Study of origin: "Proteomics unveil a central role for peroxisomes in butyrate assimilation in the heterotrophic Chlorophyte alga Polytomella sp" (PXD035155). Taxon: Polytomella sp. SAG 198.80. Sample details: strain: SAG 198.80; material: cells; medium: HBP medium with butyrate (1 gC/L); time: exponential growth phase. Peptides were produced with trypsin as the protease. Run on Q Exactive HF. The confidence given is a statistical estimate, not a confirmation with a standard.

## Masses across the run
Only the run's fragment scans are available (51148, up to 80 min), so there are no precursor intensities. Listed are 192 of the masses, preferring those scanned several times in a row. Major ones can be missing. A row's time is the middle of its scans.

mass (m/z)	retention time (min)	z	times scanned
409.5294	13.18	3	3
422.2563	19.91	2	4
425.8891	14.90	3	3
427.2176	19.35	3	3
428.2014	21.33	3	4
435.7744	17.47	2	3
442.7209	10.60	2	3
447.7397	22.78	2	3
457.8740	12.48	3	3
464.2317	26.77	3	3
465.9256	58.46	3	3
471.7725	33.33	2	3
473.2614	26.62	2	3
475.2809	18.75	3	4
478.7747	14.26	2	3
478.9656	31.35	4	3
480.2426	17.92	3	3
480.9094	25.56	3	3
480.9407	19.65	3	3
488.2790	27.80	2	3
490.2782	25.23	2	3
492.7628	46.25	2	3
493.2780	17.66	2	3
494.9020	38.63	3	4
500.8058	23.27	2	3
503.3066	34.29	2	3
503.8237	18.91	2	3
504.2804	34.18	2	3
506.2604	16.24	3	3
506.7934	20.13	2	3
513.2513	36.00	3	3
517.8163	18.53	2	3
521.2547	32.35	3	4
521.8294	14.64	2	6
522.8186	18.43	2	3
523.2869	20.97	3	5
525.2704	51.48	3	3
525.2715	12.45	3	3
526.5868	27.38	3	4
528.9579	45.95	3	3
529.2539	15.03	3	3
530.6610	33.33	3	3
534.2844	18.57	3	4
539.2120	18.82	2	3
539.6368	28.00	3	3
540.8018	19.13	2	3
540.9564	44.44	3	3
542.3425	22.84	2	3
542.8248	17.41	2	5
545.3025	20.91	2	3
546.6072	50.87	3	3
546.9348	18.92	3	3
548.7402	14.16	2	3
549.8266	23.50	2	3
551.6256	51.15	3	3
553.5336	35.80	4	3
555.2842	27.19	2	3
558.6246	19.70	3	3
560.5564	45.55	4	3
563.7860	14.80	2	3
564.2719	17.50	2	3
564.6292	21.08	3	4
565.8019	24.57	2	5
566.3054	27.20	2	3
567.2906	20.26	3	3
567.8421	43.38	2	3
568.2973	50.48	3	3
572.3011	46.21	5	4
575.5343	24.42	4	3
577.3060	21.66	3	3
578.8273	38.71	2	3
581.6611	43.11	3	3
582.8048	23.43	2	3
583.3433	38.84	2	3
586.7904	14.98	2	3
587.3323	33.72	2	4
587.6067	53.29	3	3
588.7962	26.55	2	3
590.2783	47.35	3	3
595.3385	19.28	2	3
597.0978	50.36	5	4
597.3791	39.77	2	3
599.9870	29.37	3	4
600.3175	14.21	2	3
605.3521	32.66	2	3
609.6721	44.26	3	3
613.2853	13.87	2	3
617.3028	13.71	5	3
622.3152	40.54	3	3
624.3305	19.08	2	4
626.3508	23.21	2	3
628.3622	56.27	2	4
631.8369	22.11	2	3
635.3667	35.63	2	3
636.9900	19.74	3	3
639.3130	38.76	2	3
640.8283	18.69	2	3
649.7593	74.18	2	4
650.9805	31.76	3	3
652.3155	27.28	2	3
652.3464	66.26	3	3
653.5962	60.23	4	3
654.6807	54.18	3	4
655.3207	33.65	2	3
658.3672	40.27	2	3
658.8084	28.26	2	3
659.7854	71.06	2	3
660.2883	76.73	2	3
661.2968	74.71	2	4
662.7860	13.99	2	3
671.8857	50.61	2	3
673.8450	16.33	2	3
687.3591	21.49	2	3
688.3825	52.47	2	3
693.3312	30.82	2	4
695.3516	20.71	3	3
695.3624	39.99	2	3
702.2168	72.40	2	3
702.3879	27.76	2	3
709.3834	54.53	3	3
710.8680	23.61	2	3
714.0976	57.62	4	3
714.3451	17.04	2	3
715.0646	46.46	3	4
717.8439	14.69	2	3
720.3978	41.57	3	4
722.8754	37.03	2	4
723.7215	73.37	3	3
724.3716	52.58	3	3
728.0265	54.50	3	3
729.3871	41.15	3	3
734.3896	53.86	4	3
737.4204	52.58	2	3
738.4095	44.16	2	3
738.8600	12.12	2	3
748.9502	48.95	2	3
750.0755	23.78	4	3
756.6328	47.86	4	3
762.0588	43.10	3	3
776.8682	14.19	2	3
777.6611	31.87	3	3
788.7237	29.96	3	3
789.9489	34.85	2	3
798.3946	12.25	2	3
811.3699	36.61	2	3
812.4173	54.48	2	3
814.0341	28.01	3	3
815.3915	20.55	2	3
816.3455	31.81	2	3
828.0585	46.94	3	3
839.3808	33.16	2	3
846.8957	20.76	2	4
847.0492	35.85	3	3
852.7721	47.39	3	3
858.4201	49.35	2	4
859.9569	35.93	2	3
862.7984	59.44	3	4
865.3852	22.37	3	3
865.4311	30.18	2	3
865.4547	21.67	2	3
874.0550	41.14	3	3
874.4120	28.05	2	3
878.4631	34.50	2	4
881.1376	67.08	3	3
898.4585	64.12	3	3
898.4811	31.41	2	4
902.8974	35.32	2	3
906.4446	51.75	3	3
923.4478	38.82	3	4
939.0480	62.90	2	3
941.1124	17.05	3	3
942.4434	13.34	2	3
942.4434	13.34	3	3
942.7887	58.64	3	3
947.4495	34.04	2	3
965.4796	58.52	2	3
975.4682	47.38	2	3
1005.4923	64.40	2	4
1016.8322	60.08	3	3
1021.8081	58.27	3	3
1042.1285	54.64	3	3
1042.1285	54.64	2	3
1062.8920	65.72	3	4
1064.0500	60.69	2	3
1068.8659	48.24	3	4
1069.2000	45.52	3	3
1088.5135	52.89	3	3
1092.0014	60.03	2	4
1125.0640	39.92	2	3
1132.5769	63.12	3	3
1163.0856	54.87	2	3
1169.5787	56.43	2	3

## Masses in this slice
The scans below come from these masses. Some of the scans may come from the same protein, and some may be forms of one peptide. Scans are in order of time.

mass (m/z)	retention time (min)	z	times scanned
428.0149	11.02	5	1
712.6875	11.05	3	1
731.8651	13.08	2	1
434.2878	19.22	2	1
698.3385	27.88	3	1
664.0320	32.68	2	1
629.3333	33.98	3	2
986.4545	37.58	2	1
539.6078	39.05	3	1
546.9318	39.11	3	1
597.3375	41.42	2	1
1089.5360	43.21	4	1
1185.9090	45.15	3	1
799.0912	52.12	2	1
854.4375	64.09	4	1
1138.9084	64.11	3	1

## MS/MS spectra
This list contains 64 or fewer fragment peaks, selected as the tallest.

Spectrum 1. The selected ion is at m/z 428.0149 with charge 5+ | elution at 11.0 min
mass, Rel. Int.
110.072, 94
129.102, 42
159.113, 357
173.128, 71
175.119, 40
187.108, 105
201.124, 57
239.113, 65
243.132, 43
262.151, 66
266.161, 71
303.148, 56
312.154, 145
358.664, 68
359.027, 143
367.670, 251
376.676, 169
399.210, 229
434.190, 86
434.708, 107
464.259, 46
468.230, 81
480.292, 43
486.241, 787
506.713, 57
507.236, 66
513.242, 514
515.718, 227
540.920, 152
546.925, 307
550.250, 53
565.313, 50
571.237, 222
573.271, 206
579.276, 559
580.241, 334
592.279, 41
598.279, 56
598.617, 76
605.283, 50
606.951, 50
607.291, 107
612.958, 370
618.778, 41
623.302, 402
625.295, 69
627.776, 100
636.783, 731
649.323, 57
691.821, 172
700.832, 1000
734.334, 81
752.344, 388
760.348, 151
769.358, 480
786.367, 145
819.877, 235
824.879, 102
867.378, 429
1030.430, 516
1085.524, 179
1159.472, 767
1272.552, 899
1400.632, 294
Proposed peptide: LSVTPTHKIEYDEHSHSR
How sure: confident, 99%
Source protein: Cytochrome b-c1 complex subunit Rieske, mitochondrial (PPAR00522_LOCUS325, A0A7S0UN45, Polytomella parva)
Interpreted peaks: [(110.072, "Imm-H"), (159.113, "int(SV-CO)"), (173.128, "a2+"), (175.119, "y1+"), (187.108, "int(SV)"), (201.124, "b2+"), (239.113, "int(TH)"), (243.132, "int(IE)"), (262.151, "y2+"), (266.161, "int(HK)"), (303.148, "y5-H2O++"), (312.154, "y5++"), (367.670, "y6-H2O++"), (376.676, "y6++"), (399.210, "y3+"), (434.190, "y7++"), (464.259, "int(PTHK)"), (468.230, "y4-H2O+"), (480.292, "b9-H2O++"), (486.241, "y4+"), (506.713, "y8-H2O++"), (513.242, "y12+++"), (515.718, "y8++"), (546.925, "y13+++"), (571.237, "y9-H2O++"), (579.276, "y14+++"), (580.241, "y9++"), (605.283, "y5-H2O+"), (612.958, "y15+++"), (623.302, "y5+"), (627.776, "y10-H2O++"), (636.783, "y10++"), (691.821, "y11-H2O++"), (700.832, "y11++"), (734.334, "y6-H2O+"), (752.344, "y6+"), (760.348, "y12-H2O++"), (769.358, "y12++"), (819.877, "y13++"), (867.378, "y7+"), (1030.430, "y8+"), (1159.472, "y9+"), (1272.552, "y10+")]

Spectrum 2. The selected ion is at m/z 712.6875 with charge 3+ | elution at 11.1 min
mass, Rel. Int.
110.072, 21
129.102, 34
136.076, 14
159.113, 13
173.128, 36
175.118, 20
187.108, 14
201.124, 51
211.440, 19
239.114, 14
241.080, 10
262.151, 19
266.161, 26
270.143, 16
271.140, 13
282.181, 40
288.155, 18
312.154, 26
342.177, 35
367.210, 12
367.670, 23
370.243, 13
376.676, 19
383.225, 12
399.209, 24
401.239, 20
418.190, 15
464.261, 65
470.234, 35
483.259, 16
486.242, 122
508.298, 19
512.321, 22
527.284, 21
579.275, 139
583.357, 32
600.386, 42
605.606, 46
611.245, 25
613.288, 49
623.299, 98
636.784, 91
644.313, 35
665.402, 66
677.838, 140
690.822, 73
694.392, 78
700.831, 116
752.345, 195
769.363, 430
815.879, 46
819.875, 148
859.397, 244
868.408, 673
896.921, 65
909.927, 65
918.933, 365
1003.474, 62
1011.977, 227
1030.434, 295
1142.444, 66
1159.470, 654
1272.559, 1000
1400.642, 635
The same neutral mass as scan 1, at another charge and at about the same time. Recurring here: that scan's y6++, y8+, y9+, y10+, y10++, y11++, y12++ and y13++.
Proposed peptide: LSVTPTHKIEYDEHSHSR
How sure: confident, 99%
Source protein: Cytochrome b-c1 complex subunit Rieske, mitochondrial (PPAR00522_LOCUS325, A0A7S0UN45, Polytomella parva)
Interpreted peaks: [(110.072, "Imm-H"), (136.076, "Imm-Y"), (159.113, "int(SV-CO)"), (173.128, "a2+"), (175.118, "y1+"), (187.108, "int(SV)"), (201.124, "b2+"), (239.114, "int(TH)"), (262.151, "y2+"), (266.161, "int(HK)"), (270.143, "int(SVT-H2O)"), (282.181, "b3-H2O+"), (288.155, "int(SVT)"), (312.154, "y5++"), (367.210, "int(THK)"), (367.670, "y6-H2O++"), (376.676, "y6++"), (383.225, "b4-H2O+"), (399.209, "y3+"), (401.239, "b4+"), (464.261, "int(PTHK)"), (486.242, "y4+"), (623.299, "y5+"), (636.784, "y10++"), (700.831, "y11++"), (752.345, "y6+"), (769.363, "y12++"), (819.875, "y13++"), (859.397, "y14-H2O++"), (868.408, "y14++"), (909.927, "y15-H2O++"), (918.933, "y15++"), (1003.474, "y17-NH3++"), (1011.977, "y17++"), (1030.434, "y8+"), (1142.444, "y9-NH3+"), (1159.470, "y9+"), (1272.559, "y10+"), (1400.642, "y11+")]

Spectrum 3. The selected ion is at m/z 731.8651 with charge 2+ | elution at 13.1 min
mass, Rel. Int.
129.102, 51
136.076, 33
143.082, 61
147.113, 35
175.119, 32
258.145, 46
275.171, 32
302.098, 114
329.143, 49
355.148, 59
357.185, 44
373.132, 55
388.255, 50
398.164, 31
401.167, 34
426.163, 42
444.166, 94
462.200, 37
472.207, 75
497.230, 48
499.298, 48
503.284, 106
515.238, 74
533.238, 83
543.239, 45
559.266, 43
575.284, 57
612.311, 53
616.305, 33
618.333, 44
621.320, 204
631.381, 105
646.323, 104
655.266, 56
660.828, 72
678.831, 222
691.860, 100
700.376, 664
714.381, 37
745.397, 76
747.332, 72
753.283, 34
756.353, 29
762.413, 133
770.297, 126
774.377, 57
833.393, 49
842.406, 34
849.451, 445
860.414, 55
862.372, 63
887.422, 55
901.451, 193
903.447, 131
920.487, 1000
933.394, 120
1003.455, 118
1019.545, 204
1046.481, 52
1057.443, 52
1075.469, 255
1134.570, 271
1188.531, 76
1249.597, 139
Proposed peptide: AAADDVASMKDIQK
How sure: confident, 99%
Source protein: Cytochrome b-c1 complex subunit Rieske, mitochondrial (PPAR00522_LOCUS325, A0A7S0UN45, Polytomella parva)
Interpreted peaks: [(129.102, "y1-H2O+"), (143.082, "b2+"), (147.113, "y1+"), (258.145, "y2-NH3+"), (275.171, "y2+"), (302.098, "int(ADD)"), (329.143, "b4+"), (373.132, "int(AADD)"), (388.255, "y3+"), (401.167, "int(ADDV)"), (426.163, "b5-H2O+"), (444.166, "b5+"), (462.200, "int(SMKD)"), (472.207, "b10-NH3++"), (503.284, "y4+"), (543.239, "b6+"), (616.305, "y11-H2O++"), (631.381, "y5+"), (660.828, "y12++"), (745.397, "y6-NH3+"), (762.413, "y6+"), (849.451, "y7+"), (903.447, "y8-NH3+"), (920.487, "y8+"), (1019.545, "y9+"), (1057.443, "b11-H2O+"), (1075.469, "b11+"), (1134.570, "y10+"), (1249.597, "y11+")]

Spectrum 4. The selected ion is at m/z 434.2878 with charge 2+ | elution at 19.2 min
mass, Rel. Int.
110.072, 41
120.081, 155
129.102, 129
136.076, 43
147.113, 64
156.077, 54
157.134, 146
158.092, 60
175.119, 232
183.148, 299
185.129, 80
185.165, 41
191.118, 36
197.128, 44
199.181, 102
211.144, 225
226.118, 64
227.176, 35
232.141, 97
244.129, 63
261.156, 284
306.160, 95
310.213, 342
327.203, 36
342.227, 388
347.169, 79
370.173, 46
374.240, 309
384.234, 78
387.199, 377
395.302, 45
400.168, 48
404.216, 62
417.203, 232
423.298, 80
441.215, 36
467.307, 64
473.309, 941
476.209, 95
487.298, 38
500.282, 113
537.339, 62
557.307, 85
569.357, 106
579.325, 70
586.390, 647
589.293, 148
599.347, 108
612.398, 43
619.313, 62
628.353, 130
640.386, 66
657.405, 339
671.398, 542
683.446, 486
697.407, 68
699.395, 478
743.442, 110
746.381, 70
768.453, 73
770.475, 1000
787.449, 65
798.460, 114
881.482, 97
Proposed peptide: LAPIVINK
How sure: confident, 99%
Source protein: Uncharacterized protein (PPAR00522_LOCUS5810, A0A7S0YCV7, Polytomella parva)
Interpreted peaks: [(129.102, "y1-H2O+"), (147.113, "y1+"), (157.134, "a2+"), (185.129, "b2+"), (244.129, "y2-NH3+"), (261.156, "y2+"), (310.213, "int(PIV)"), (327.203, "int(VIN)"), (342.227, "y6++"), (374.240, "y3+"), (423.298, "int(PIVI)"), (473.309, "y4+"), (537.339, "int(PIVIN)"), (586.390, "y5+"), (683.446, "y6+")]

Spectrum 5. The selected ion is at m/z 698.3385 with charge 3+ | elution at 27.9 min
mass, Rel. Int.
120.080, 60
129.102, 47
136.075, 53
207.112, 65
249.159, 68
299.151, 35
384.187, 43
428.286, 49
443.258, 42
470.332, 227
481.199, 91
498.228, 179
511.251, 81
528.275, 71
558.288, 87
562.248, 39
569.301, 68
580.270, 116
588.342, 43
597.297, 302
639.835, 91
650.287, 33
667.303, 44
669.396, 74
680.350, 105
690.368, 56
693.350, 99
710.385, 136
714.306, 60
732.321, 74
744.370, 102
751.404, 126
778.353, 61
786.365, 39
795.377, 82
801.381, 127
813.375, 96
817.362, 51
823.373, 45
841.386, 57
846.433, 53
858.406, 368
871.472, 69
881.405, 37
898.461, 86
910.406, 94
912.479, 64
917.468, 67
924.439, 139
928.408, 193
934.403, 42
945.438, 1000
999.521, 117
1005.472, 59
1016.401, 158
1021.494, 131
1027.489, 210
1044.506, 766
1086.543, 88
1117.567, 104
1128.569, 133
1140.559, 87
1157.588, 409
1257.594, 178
Proposed peptide: not identified

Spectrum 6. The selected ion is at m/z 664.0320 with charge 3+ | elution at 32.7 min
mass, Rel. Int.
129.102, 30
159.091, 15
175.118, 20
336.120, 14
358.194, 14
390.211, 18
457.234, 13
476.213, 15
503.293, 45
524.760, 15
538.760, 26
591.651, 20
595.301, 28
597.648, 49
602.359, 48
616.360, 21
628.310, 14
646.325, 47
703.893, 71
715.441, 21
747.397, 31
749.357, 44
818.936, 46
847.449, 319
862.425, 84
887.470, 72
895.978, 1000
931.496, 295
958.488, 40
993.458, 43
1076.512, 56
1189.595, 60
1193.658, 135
Proposed peptide: KAPGTEGRPFAYLVLTGGR
How sure: confident, 99%
Source protein: Cytochrome b-c1 complex subunit Rieske, mitochondrial (PPAR00522_LOCUS325, A0A7S0UN45, Polytomella parva)
Interpreted peaks: [(175.118, "y1+"), (390.211, "y4+"), (503.293, "y5+"), (602.359, "y6+"), (703.893, "y13++"), (715.441, "y7+"), (818.936, "y15++"), (847.449, "y16++"), (887.470, "y17-NH3++"), (895.978, "y17++"), (931.496, "y18++"), (1193.658, "y11+")]

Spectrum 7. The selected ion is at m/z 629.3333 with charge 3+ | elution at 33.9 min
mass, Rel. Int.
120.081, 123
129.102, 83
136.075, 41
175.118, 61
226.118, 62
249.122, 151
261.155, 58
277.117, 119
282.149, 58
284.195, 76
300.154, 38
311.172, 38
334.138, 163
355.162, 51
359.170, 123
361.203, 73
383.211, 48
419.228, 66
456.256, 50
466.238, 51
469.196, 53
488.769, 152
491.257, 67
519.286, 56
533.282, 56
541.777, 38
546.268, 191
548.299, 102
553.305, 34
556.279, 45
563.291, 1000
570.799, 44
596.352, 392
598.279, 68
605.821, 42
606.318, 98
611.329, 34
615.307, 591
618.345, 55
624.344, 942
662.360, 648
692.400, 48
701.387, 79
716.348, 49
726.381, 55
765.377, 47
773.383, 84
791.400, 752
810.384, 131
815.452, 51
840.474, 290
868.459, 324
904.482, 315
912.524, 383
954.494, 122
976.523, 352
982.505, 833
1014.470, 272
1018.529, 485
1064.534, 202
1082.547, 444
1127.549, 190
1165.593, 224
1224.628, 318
Proposed peptide: IREGPAPFNLEVPQYR
How sure: confident, 99%
Source protein: Cytochrome b-c1 complex subunit Rieske, mitochondrial (PPAR00522_LOCUS325, A0A7S0UN45, Polytomella parva)
Interpreted peaks: [(120.081, "Imm-F"), (136.075, "Imm-Y"), (175.118, "y1+"), (226.118, "int(PQ)"), (282.149, "y4++"), (355.162, "int(EGPA)"), (359.170, "int(PFN)"), (361.203, "b7++"), (456.256, "b4+"), (466.238, "y3+"), (546.268, "y4-NH3+"), (548.299, "b10++"), (553.305, "b5+"), (563.291, "y4+"), (596.352, "a6+"), (624.344, "b6+"), (662.360, "y5+"), (773.383, "y6-H2O+"), (791.400, "y6+"), (840.474, "a8+"), (868.459, "b8+"), (904.482, "y7+"), (982.505, "b9+"), (1018.529, "y8+"), (1165.593, "y9+"), (1224.628, "b11+")]

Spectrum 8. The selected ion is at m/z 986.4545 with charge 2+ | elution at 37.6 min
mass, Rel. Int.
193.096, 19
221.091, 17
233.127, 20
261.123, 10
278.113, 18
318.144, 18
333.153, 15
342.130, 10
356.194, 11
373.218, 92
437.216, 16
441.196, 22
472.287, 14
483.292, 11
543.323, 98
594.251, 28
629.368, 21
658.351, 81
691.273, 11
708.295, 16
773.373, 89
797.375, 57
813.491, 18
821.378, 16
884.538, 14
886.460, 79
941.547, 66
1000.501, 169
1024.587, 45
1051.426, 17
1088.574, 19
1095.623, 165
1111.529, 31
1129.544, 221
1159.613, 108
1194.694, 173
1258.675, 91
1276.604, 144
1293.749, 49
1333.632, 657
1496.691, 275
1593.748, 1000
Proposed peptide: GYGTPYGFENLDDAVPTR
How sure: confident, 99%
Source protein: Uncharacterized protein (PPAR00522_LOCUS5810, A0A7S0YCV7, Polytomella parva)
Interpreted peaks: [(193.096, "a2+"), (221.091, "b2+"), (233.127, "int(PY-CO)"), (261.123, "int(PY)"), (278.113, "b3+"), (318.144, "int(PYG)"), (356.194, "y3-NH3+"), (373.218, "y3+"), (472.287, "y4+"), (543.323, "y5+"), (594.251, "int(PYGFE)"), (658.351, "y6+"), (708.295, "int(PYGFEN)"), (773.373, "y7+"), (797.375, "y14++"), (886.460, "y8+"), (1000.501, "y9+"), (1111.529, "y10-H2O+"), (1129.544, "y10+"), (1276.604, "y11+"), (1333.632, "y12+"), (1496.691, "y13+"), (1593.748, "y14+")]

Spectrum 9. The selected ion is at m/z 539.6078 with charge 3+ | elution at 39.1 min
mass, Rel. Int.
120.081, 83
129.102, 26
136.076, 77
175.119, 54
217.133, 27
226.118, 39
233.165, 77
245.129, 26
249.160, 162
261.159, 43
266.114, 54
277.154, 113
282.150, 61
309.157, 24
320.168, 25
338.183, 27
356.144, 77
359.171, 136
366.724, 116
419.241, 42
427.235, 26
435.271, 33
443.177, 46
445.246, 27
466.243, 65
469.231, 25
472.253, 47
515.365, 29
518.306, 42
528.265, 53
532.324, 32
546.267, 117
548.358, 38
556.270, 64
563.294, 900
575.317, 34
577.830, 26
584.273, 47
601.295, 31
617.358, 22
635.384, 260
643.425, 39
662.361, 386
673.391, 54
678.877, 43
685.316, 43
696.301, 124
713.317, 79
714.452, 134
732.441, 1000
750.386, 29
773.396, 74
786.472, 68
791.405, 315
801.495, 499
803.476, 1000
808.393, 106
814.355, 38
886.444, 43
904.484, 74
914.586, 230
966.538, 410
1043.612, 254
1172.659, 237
Relative to scan 7, this peptide measures about 269.18 Da lighter. Recurring here: that scan's y1+, y3+, y4+, y4++, y5+, y6+ and y7+.
Proposed peptide: EGPAPFNLEVPQYR
How sure: confident, 99%
Source protein: Cytochrome b-c1 complex subunit Rieske, mitochondrial (PPAR00522_LOCUS325, A0A7S0UN45, Polytomella parva)
Interpreted peaks: [(120.081, "Imm-F"), (136.076, "Imm-Y"), (175.119, "y1+"), (226.118, "int(GPA)"), (266.114, "b3-H2O+"), (282.150, "y4++"), (338.183, "y2+"), (359.171, "int(PFN)"), (466.243, "y3+"), (472.253, "int(PFNL)"), (546.267, "y4-NH3+"), (563.294, "y4+"), (601.295, "int(PFNLE)"), (662.361, "y5+"), (696.301, "b7-NH3+"), (773.396, "y6-H2O+"), (791.405, "y6+"), (808.393, "b8-H2O+"), (904.484, "y7+")]

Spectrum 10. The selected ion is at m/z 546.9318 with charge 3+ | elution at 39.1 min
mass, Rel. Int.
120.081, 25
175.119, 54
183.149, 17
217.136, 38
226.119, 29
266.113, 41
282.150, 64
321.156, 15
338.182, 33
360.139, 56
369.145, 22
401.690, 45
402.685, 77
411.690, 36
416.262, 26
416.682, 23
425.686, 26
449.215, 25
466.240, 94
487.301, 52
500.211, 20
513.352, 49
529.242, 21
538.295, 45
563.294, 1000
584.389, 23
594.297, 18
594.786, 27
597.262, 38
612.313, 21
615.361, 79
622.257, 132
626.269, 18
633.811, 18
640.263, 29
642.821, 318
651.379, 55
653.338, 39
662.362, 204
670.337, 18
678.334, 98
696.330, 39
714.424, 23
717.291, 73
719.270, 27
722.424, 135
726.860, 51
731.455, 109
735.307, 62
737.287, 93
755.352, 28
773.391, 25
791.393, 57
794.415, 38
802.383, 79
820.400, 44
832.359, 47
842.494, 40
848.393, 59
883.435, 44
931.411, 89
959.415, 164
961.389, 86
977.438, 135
Proposed peptide: unknown

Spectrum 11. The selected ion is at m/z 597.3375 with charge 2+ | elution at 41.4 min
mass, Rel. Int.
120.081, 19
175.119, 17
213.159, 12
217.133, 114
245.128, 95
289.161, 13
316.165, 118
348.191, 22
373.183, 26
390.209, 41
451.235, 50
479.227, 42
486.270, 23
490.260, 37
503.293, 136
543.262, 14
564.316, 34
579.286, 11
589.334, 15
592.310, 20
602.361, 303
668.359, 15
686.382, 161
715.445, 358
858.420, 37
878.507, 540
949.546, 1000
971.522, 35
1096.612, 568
Relative to scan 6, this peptide measures about 796.41 Da lighter. Recurring here: scan 6's y1+, y4+, y5+, y6+ and y7+.
Proposed peptide: PFAYLVLTGGR
How sure: confident, 99%
Source protein: Cytochrome b-c1 complex subunit Rieske, mitochondrial (PPAR00522_LOCUS325, A0A7S0UN45, Polytomella parva)
Interpreted peaks: [(120.081, "Imm-F"), (175.119, "y1+"), (213.159, "int(LV)"), (217.133, "a2+"), (245.128, "b2+"), (289.161, "y3+"), (316.165, "b3+"), (348.191, "int(AYL)"), (373.183, "y4-NH3+"), (390.209, "y4+"), (451.235, "a4+"), (479.227, "b4+"), (486.270, "y5-NH3+"), (503.293, "y5+"), (564.316, "a5+"), (592.310, "b5+"), (602.361, "y6+"), (715.445, "y7+"), (878.507, "y8+"), (949.546, "y9+"), (1096.612, "y10+")]

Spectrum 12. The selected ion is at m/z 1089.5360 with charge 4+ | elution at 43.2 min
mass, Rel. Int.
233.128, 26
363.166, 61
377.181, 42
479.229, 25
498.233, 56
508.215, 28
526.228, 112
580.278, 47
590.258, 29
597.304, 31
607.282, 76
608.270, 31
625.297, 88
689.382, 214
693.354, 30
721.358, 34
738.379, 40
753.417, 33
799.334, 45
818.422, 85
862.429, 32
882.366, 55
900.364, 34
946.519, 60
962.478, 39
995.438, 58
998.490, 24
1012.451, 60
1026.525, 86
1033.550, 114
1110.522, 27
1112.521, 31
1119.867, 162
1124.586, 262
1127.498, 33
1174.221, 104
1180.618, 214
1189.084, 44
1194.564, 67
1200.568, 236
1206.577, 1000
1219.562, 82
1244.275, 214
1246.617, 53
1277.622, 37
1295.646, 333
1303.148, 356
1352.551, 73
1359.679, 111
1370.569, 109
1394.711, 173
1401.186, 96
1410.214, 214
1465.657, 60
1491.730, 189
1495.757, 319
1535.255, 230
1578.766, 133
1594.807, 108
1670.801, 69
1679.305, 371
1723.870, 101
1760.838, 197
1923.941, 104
Proposed peptide: TFNYVIPYGGSSSYTINNEPVKAEEVTVDFSKEPSASSLK
How sure: confident, 99%
Source protein: Uncharacterized protein (PPAR00522_LOCUS5810, A0A7S0YCV7, Polytomella parva)
Interpreted peaks: [(363.166, "b3+"), (377.181, "int(NYV)"), (498.233, "a4+"), (508.215, "b4-H2O+"), (526.228, "b4+"), (597.304, "a5+"), (607.282, "b5-H2O+"), (608.270, "b5-NH3+"), (625.297, "b5+"), (689.382, "y7+"), (721.358, "b6-NH3+"), (738.379, "b6+"), (818.422, "y8+"), (862.429, "y16++"), (946.519, "y9+"), (962.478, "y18++"), (998.490, "b8+"), (1026.525, "y19++"), (1033.550, "y10+"), (1112.521, "b10+"), (1119.867, "y32+++"), (1124.586, "y21++"), (1174.221, "y33+++"), (1180.618, "y11+"), (1206.577, "y34+++"), (1244.275, "y35+++"), (1277.622, "y12-H2O+"), (1295.646, "y12+"), (1303.148, "y24++"), (1359.679, "y25++"), (1394.711, "y13+"), (1410.214, "y26++"), (1491.730, "y27++"), (1495.757, "y14+"), (1535.255, "y28++"), (1578.766, "y29++"), (1594.807, "y15+"), (1670.801, "y32-NH3++"), (1679.305, "y32++"), (1723.870, "y16+"), (1760.838, "y33++"), (1923.941, "y18+")]

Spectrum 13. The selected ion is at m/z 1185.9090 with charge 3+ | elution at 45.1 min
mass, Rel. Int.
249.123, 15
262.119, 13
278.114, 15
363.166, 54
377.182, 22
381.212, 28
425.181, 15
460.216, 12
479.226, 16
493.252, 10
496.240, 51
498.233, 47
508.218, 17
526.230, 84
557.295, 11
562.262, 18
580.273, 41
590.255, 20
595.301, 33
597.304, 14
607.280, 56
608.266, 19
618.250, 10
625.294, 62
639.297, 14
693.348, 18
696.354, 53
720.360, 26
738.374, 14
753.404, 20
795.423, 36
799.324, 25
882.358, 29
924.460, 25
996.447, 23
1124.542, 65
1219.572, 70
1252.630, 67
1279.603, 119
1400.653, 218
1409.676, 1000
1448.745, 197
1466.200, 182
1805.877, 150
Relative to scan 12, the neutral mass is about 799.41 Da lighter. The peaks in common include that scan's b3+, b4+, b5+ and b6+. Moved by the same mass: scan 12's y11+ to 381.212 (y3+ here), y12+ to 496.240 (y4+ here), y13+ to 595.301 (y5+ here), y14+ to 696.354 (y6+ here), y16+ to 924.460 (y8+ here).
Proposed peptide: TFNYVIPYGGSSSYTINNEPVKAEEVTVDFSK
How sure: confident, 99%
Source protein: Uncharacterized protein (PPAR00522_LOCUS5810, A0A7S0YCV7, Polytomella parva)
Interpreted peaks: [(249.123, "b2+"), (262.119, "int(FN)"), (278.114, "int(NY)"), (363.166, "b3+"), (377.182, "int(NYV)"), (381.212, "y3+"), (425.181, "int(FNY)"), (496.240, "y4+"), (498.233, "a4+"), (508.218, "b4-H2O+"), (526.230, "b4+"), (595.301, "y5+"), (597.304, "a5+"), (607.280, "b5-H2O+"), (608.266, "b5-NH3+"), (625.294, "b5+"), (696.354, "y6+"), (720.360, "b6-H2O+"), (738.374, "b6+"), (795.423, "y7+"), (924.460, "y8+"), (1124.542, "y10+"), (1252.630, "y11+"), (1279.603, "y24++"), (1400.653, "y26-H2O++"), (1409.676, "y26++"), (1448.745, "y13+"), (1466.200, "y27++"), (1805.877, "y16+")]

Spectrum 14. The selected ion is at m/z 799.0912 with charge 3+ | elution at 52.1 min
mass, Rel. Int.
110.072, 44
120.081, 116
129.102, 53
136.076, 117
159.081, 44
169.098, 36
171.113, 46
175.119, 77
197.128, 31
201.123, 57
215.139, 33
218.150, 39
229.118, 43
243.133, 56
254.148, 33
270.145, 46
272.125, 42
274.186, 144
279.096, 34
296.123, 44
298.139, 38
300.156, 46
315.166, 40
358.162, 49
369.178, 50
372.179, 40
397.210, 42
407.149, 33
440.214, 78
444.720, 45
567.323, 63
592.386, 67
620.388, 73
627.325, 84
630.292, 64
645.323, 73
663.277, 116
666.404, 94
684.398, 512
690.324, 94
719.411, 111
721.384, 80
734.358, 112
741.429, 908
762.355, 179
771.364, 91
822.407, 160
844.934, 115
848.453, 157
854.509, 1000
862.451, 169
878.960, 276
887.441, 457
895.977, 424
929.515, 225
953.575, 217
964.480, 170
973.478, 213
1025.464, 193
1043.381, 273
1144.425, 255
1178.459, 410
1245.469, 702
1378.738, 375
Proposed peptide: unassigned

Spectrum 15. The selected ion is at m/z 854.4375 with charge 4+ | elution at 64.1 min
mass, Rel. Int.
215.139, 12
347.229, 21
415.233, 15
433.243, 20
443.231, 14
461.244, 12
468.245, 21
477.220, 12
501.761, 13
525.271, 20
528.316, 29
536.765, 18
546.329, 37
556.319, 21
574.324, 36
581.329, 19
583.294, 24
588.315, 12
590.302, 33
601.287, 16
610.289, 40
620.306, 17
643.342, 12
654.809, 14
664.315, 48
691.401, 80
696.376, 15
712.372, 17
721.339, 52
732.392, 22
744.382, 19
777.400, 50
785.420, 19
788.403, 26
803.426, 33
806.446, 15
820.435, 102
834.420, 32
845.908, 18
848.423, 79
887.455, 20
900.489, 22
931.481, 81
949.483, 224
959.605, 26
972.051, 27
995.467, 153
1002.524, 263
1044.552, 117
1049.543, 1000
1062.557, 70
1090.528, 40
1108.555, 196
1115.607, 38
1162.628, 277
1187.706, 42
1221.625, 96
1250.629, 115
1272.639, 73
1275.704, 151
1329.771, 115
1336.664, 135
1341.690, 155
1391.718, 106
Proposed peptide: VLM(ox)TLSAAADTM(ox)ALSSLEVDLSTIEEGSTVTVK
How sure: fairly confident, 90%
Source protein: Cytochrome b-c1 complex subunit Rieske, mitochondrial (PPAR00522_LOCUS325, A0A7S0UN45, Polytomella parva)
Interpreted peaks: [(215.139, "y4-NH3++"), (347.229, "y3+"), (433.243, "a4+"), (443.231, "b4-H2O+"), (461.244, "b4+"), (546.329, "a5+"), (556.319, "b5-H2O+"), (574.324, "b5+"), (643.342, "b6-H2O+"), (691.401, "y7+"), (732.392, "b7+"), (785.420, "b8-H2O+"), (803.426, "b8+"), (820.435, "y8+"), (931.481, "y9-H2O+"), (949.483, "y9+"), (1044.552, "y10-H2O+"), (1062.557, "y10+"), (1090.528, "b11+"), (1250.629, "y12+")]

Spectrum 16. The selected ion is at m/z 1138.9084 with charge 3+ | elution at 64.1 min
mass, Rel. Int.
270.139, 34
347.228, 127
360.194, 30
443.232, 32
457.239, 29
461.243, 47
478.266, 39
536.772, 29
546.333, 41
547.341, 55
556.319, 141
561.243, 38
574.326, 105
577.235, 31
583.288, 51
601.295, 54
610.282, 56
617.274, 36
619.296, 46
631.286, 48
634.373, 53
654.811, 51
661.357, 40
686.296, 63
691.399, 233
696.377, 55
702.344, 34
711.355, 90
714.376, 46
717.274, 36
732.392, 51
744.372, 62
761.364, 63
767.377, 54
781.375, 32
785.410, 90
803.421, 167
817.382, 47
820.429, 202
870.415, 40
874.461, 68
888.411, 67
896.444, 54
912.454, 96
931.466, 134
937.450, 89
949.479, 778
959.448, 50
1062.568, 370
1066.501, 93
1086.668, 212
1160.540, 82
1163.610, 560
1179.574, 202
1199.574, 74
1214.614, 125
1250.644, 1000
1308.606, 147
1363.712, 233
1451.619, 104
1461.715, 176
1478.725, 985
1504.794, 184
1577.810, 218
Same neutral mass as scan 15, in a different charge state and at about the same time. Recurring here: scan 15's b7+, b8+, y3+, y7+, y8+, y9+, y10+ and y12+.
Proposed peptide: VLM(ox)TLSAAADTM(ox)ALSSLEVDLSTIEEGSTVTVK
How sure: confident, 99%
Source protein: Cytochrome b-c1 complex subunit Rieske, mitochondrial (PPAR00522_LOCUS325, A0A7S0UN45, Polytomella parva)
Interpreted peaks: [(347.228, "y3+"), (360.194, "b3+"), (443.232, "b4-H2O+"), (461.243, "b4+"), (546.333, "a5+"), (547.341, "y5+"), (556.319, "b5-H2O+"), (574.326, "b5+"), (634.373, "y6+"), (661.357, "b6+"), (691.399, "y7+"), (714.376, "b7-H2O+"), (732.392, "b7+"), (785.410, "b8-H2O+"), (803.421, "b8+"), (820.429, "y8+"), (874.461, "b9+"), (931.466, "y9-H2O+"), (949.479, "y9+"), (1062.568, "y10+"), (1163.610, "y11+"), (1250.644, "y12+"), (1308.606, "b13+"), (1363.712, "y13+"), (1461.715, "y14-NH3+"), (1577.810, "y15+")]

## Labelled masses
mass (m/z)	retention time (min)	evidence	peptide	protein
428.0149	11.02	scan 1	LSVTPTHKIEYDEHSHSR	Cytochrome b-c1 complex subunit Rieske, mitochondrial (A0A7S0UN45)
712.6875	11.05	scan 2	LSVTPTHKIEYDEHSHSR	Cytochrome b-c1 complex subunit Rieske, mitochondrial (A0A7S0UN45)
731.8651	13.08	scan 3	AAADDVASMKDIQK	Cytochrome b-c1 complex subunit Rieske, mitochondrial (A0A7S0UN45)
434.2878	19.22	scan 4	LAPIVINK	Uncharacterized protein (A0A7S0YCV7)
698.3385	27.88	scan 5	unknown	-
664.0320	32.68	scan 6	KAPGTEGRPFAYLVLTGGR	Cytochrome b-c1 complex subunit Rieske, mitochondrial (A0A7S0UN45)
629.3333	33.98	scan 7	IREGPAPFNLEVPQYR	Cytochrome b-c1 complex subunit Rieske, mitochondrial (A0A7S0UN45)
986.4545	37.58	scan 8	GYGTPYGFENLDDAVPTR	Uncharacterized protein (A0A7S0YCV7)
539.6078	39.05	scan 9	EGPAPFNLEVPQYR	Cytochrome b-c1 complex subunit Rieske, mitochondrial (A0A7S0UN45)
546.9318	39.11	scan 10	unknown	-
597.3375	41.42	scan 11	PFAYLVLTGGR	Cytochrome b-c1 complex subunit Rieske, mitochondrial (A0A7S0UN45)
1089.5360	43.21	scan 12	TFNYVIPYGGSSSYTINNEPVKAEEVTVDFSKEPSASSLK	Uncharacterized protein (A0A7S0YCV7)
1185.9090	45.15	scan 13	TFNYVIPYGGSSSYTINNEPVKAEEVTVDFSK	Uncharacterized protein (A0A7S0YCV7)
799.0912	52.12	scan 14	unknown	-
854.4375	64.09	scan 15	VLM(ox)TLSAAADTM(ox)ALSSLEVDLSTIEEGSTVTVK	Cytochrome b-c1 complex subunit Rieske, mitochondrial (A0A7S0UN45)
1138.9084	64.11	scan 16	VLM(ox)TLSAAADTM(ox)ALSSLEVDLSTIEEGSTVTVK	Cytochrome b-c1 complex subunit Rieske, mitochondrial (A0A7S0UN45)

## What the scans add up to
- Scans 1, 2, 3, 6, 7, 9, 11, 15 and 16: 7 peptides of Cytochrome b-c1 complex subunit Rieske, mitochondrial (PPAR00522_LOCUS325, A0A7S0UN45, Polytomella parva). These scans cover residues 65-101, 115-147, 166-179 and 228-243 of its 253 residues.
- Scans 4, 8, 12 and 13: 4 peptides of Uncharacterized protein (PPAR00522_LOCUS5810, A0A7S0YCV7, Polytomella parva). These scans cover residues 2-41, 92-99 and 179-196 of its 206 residues.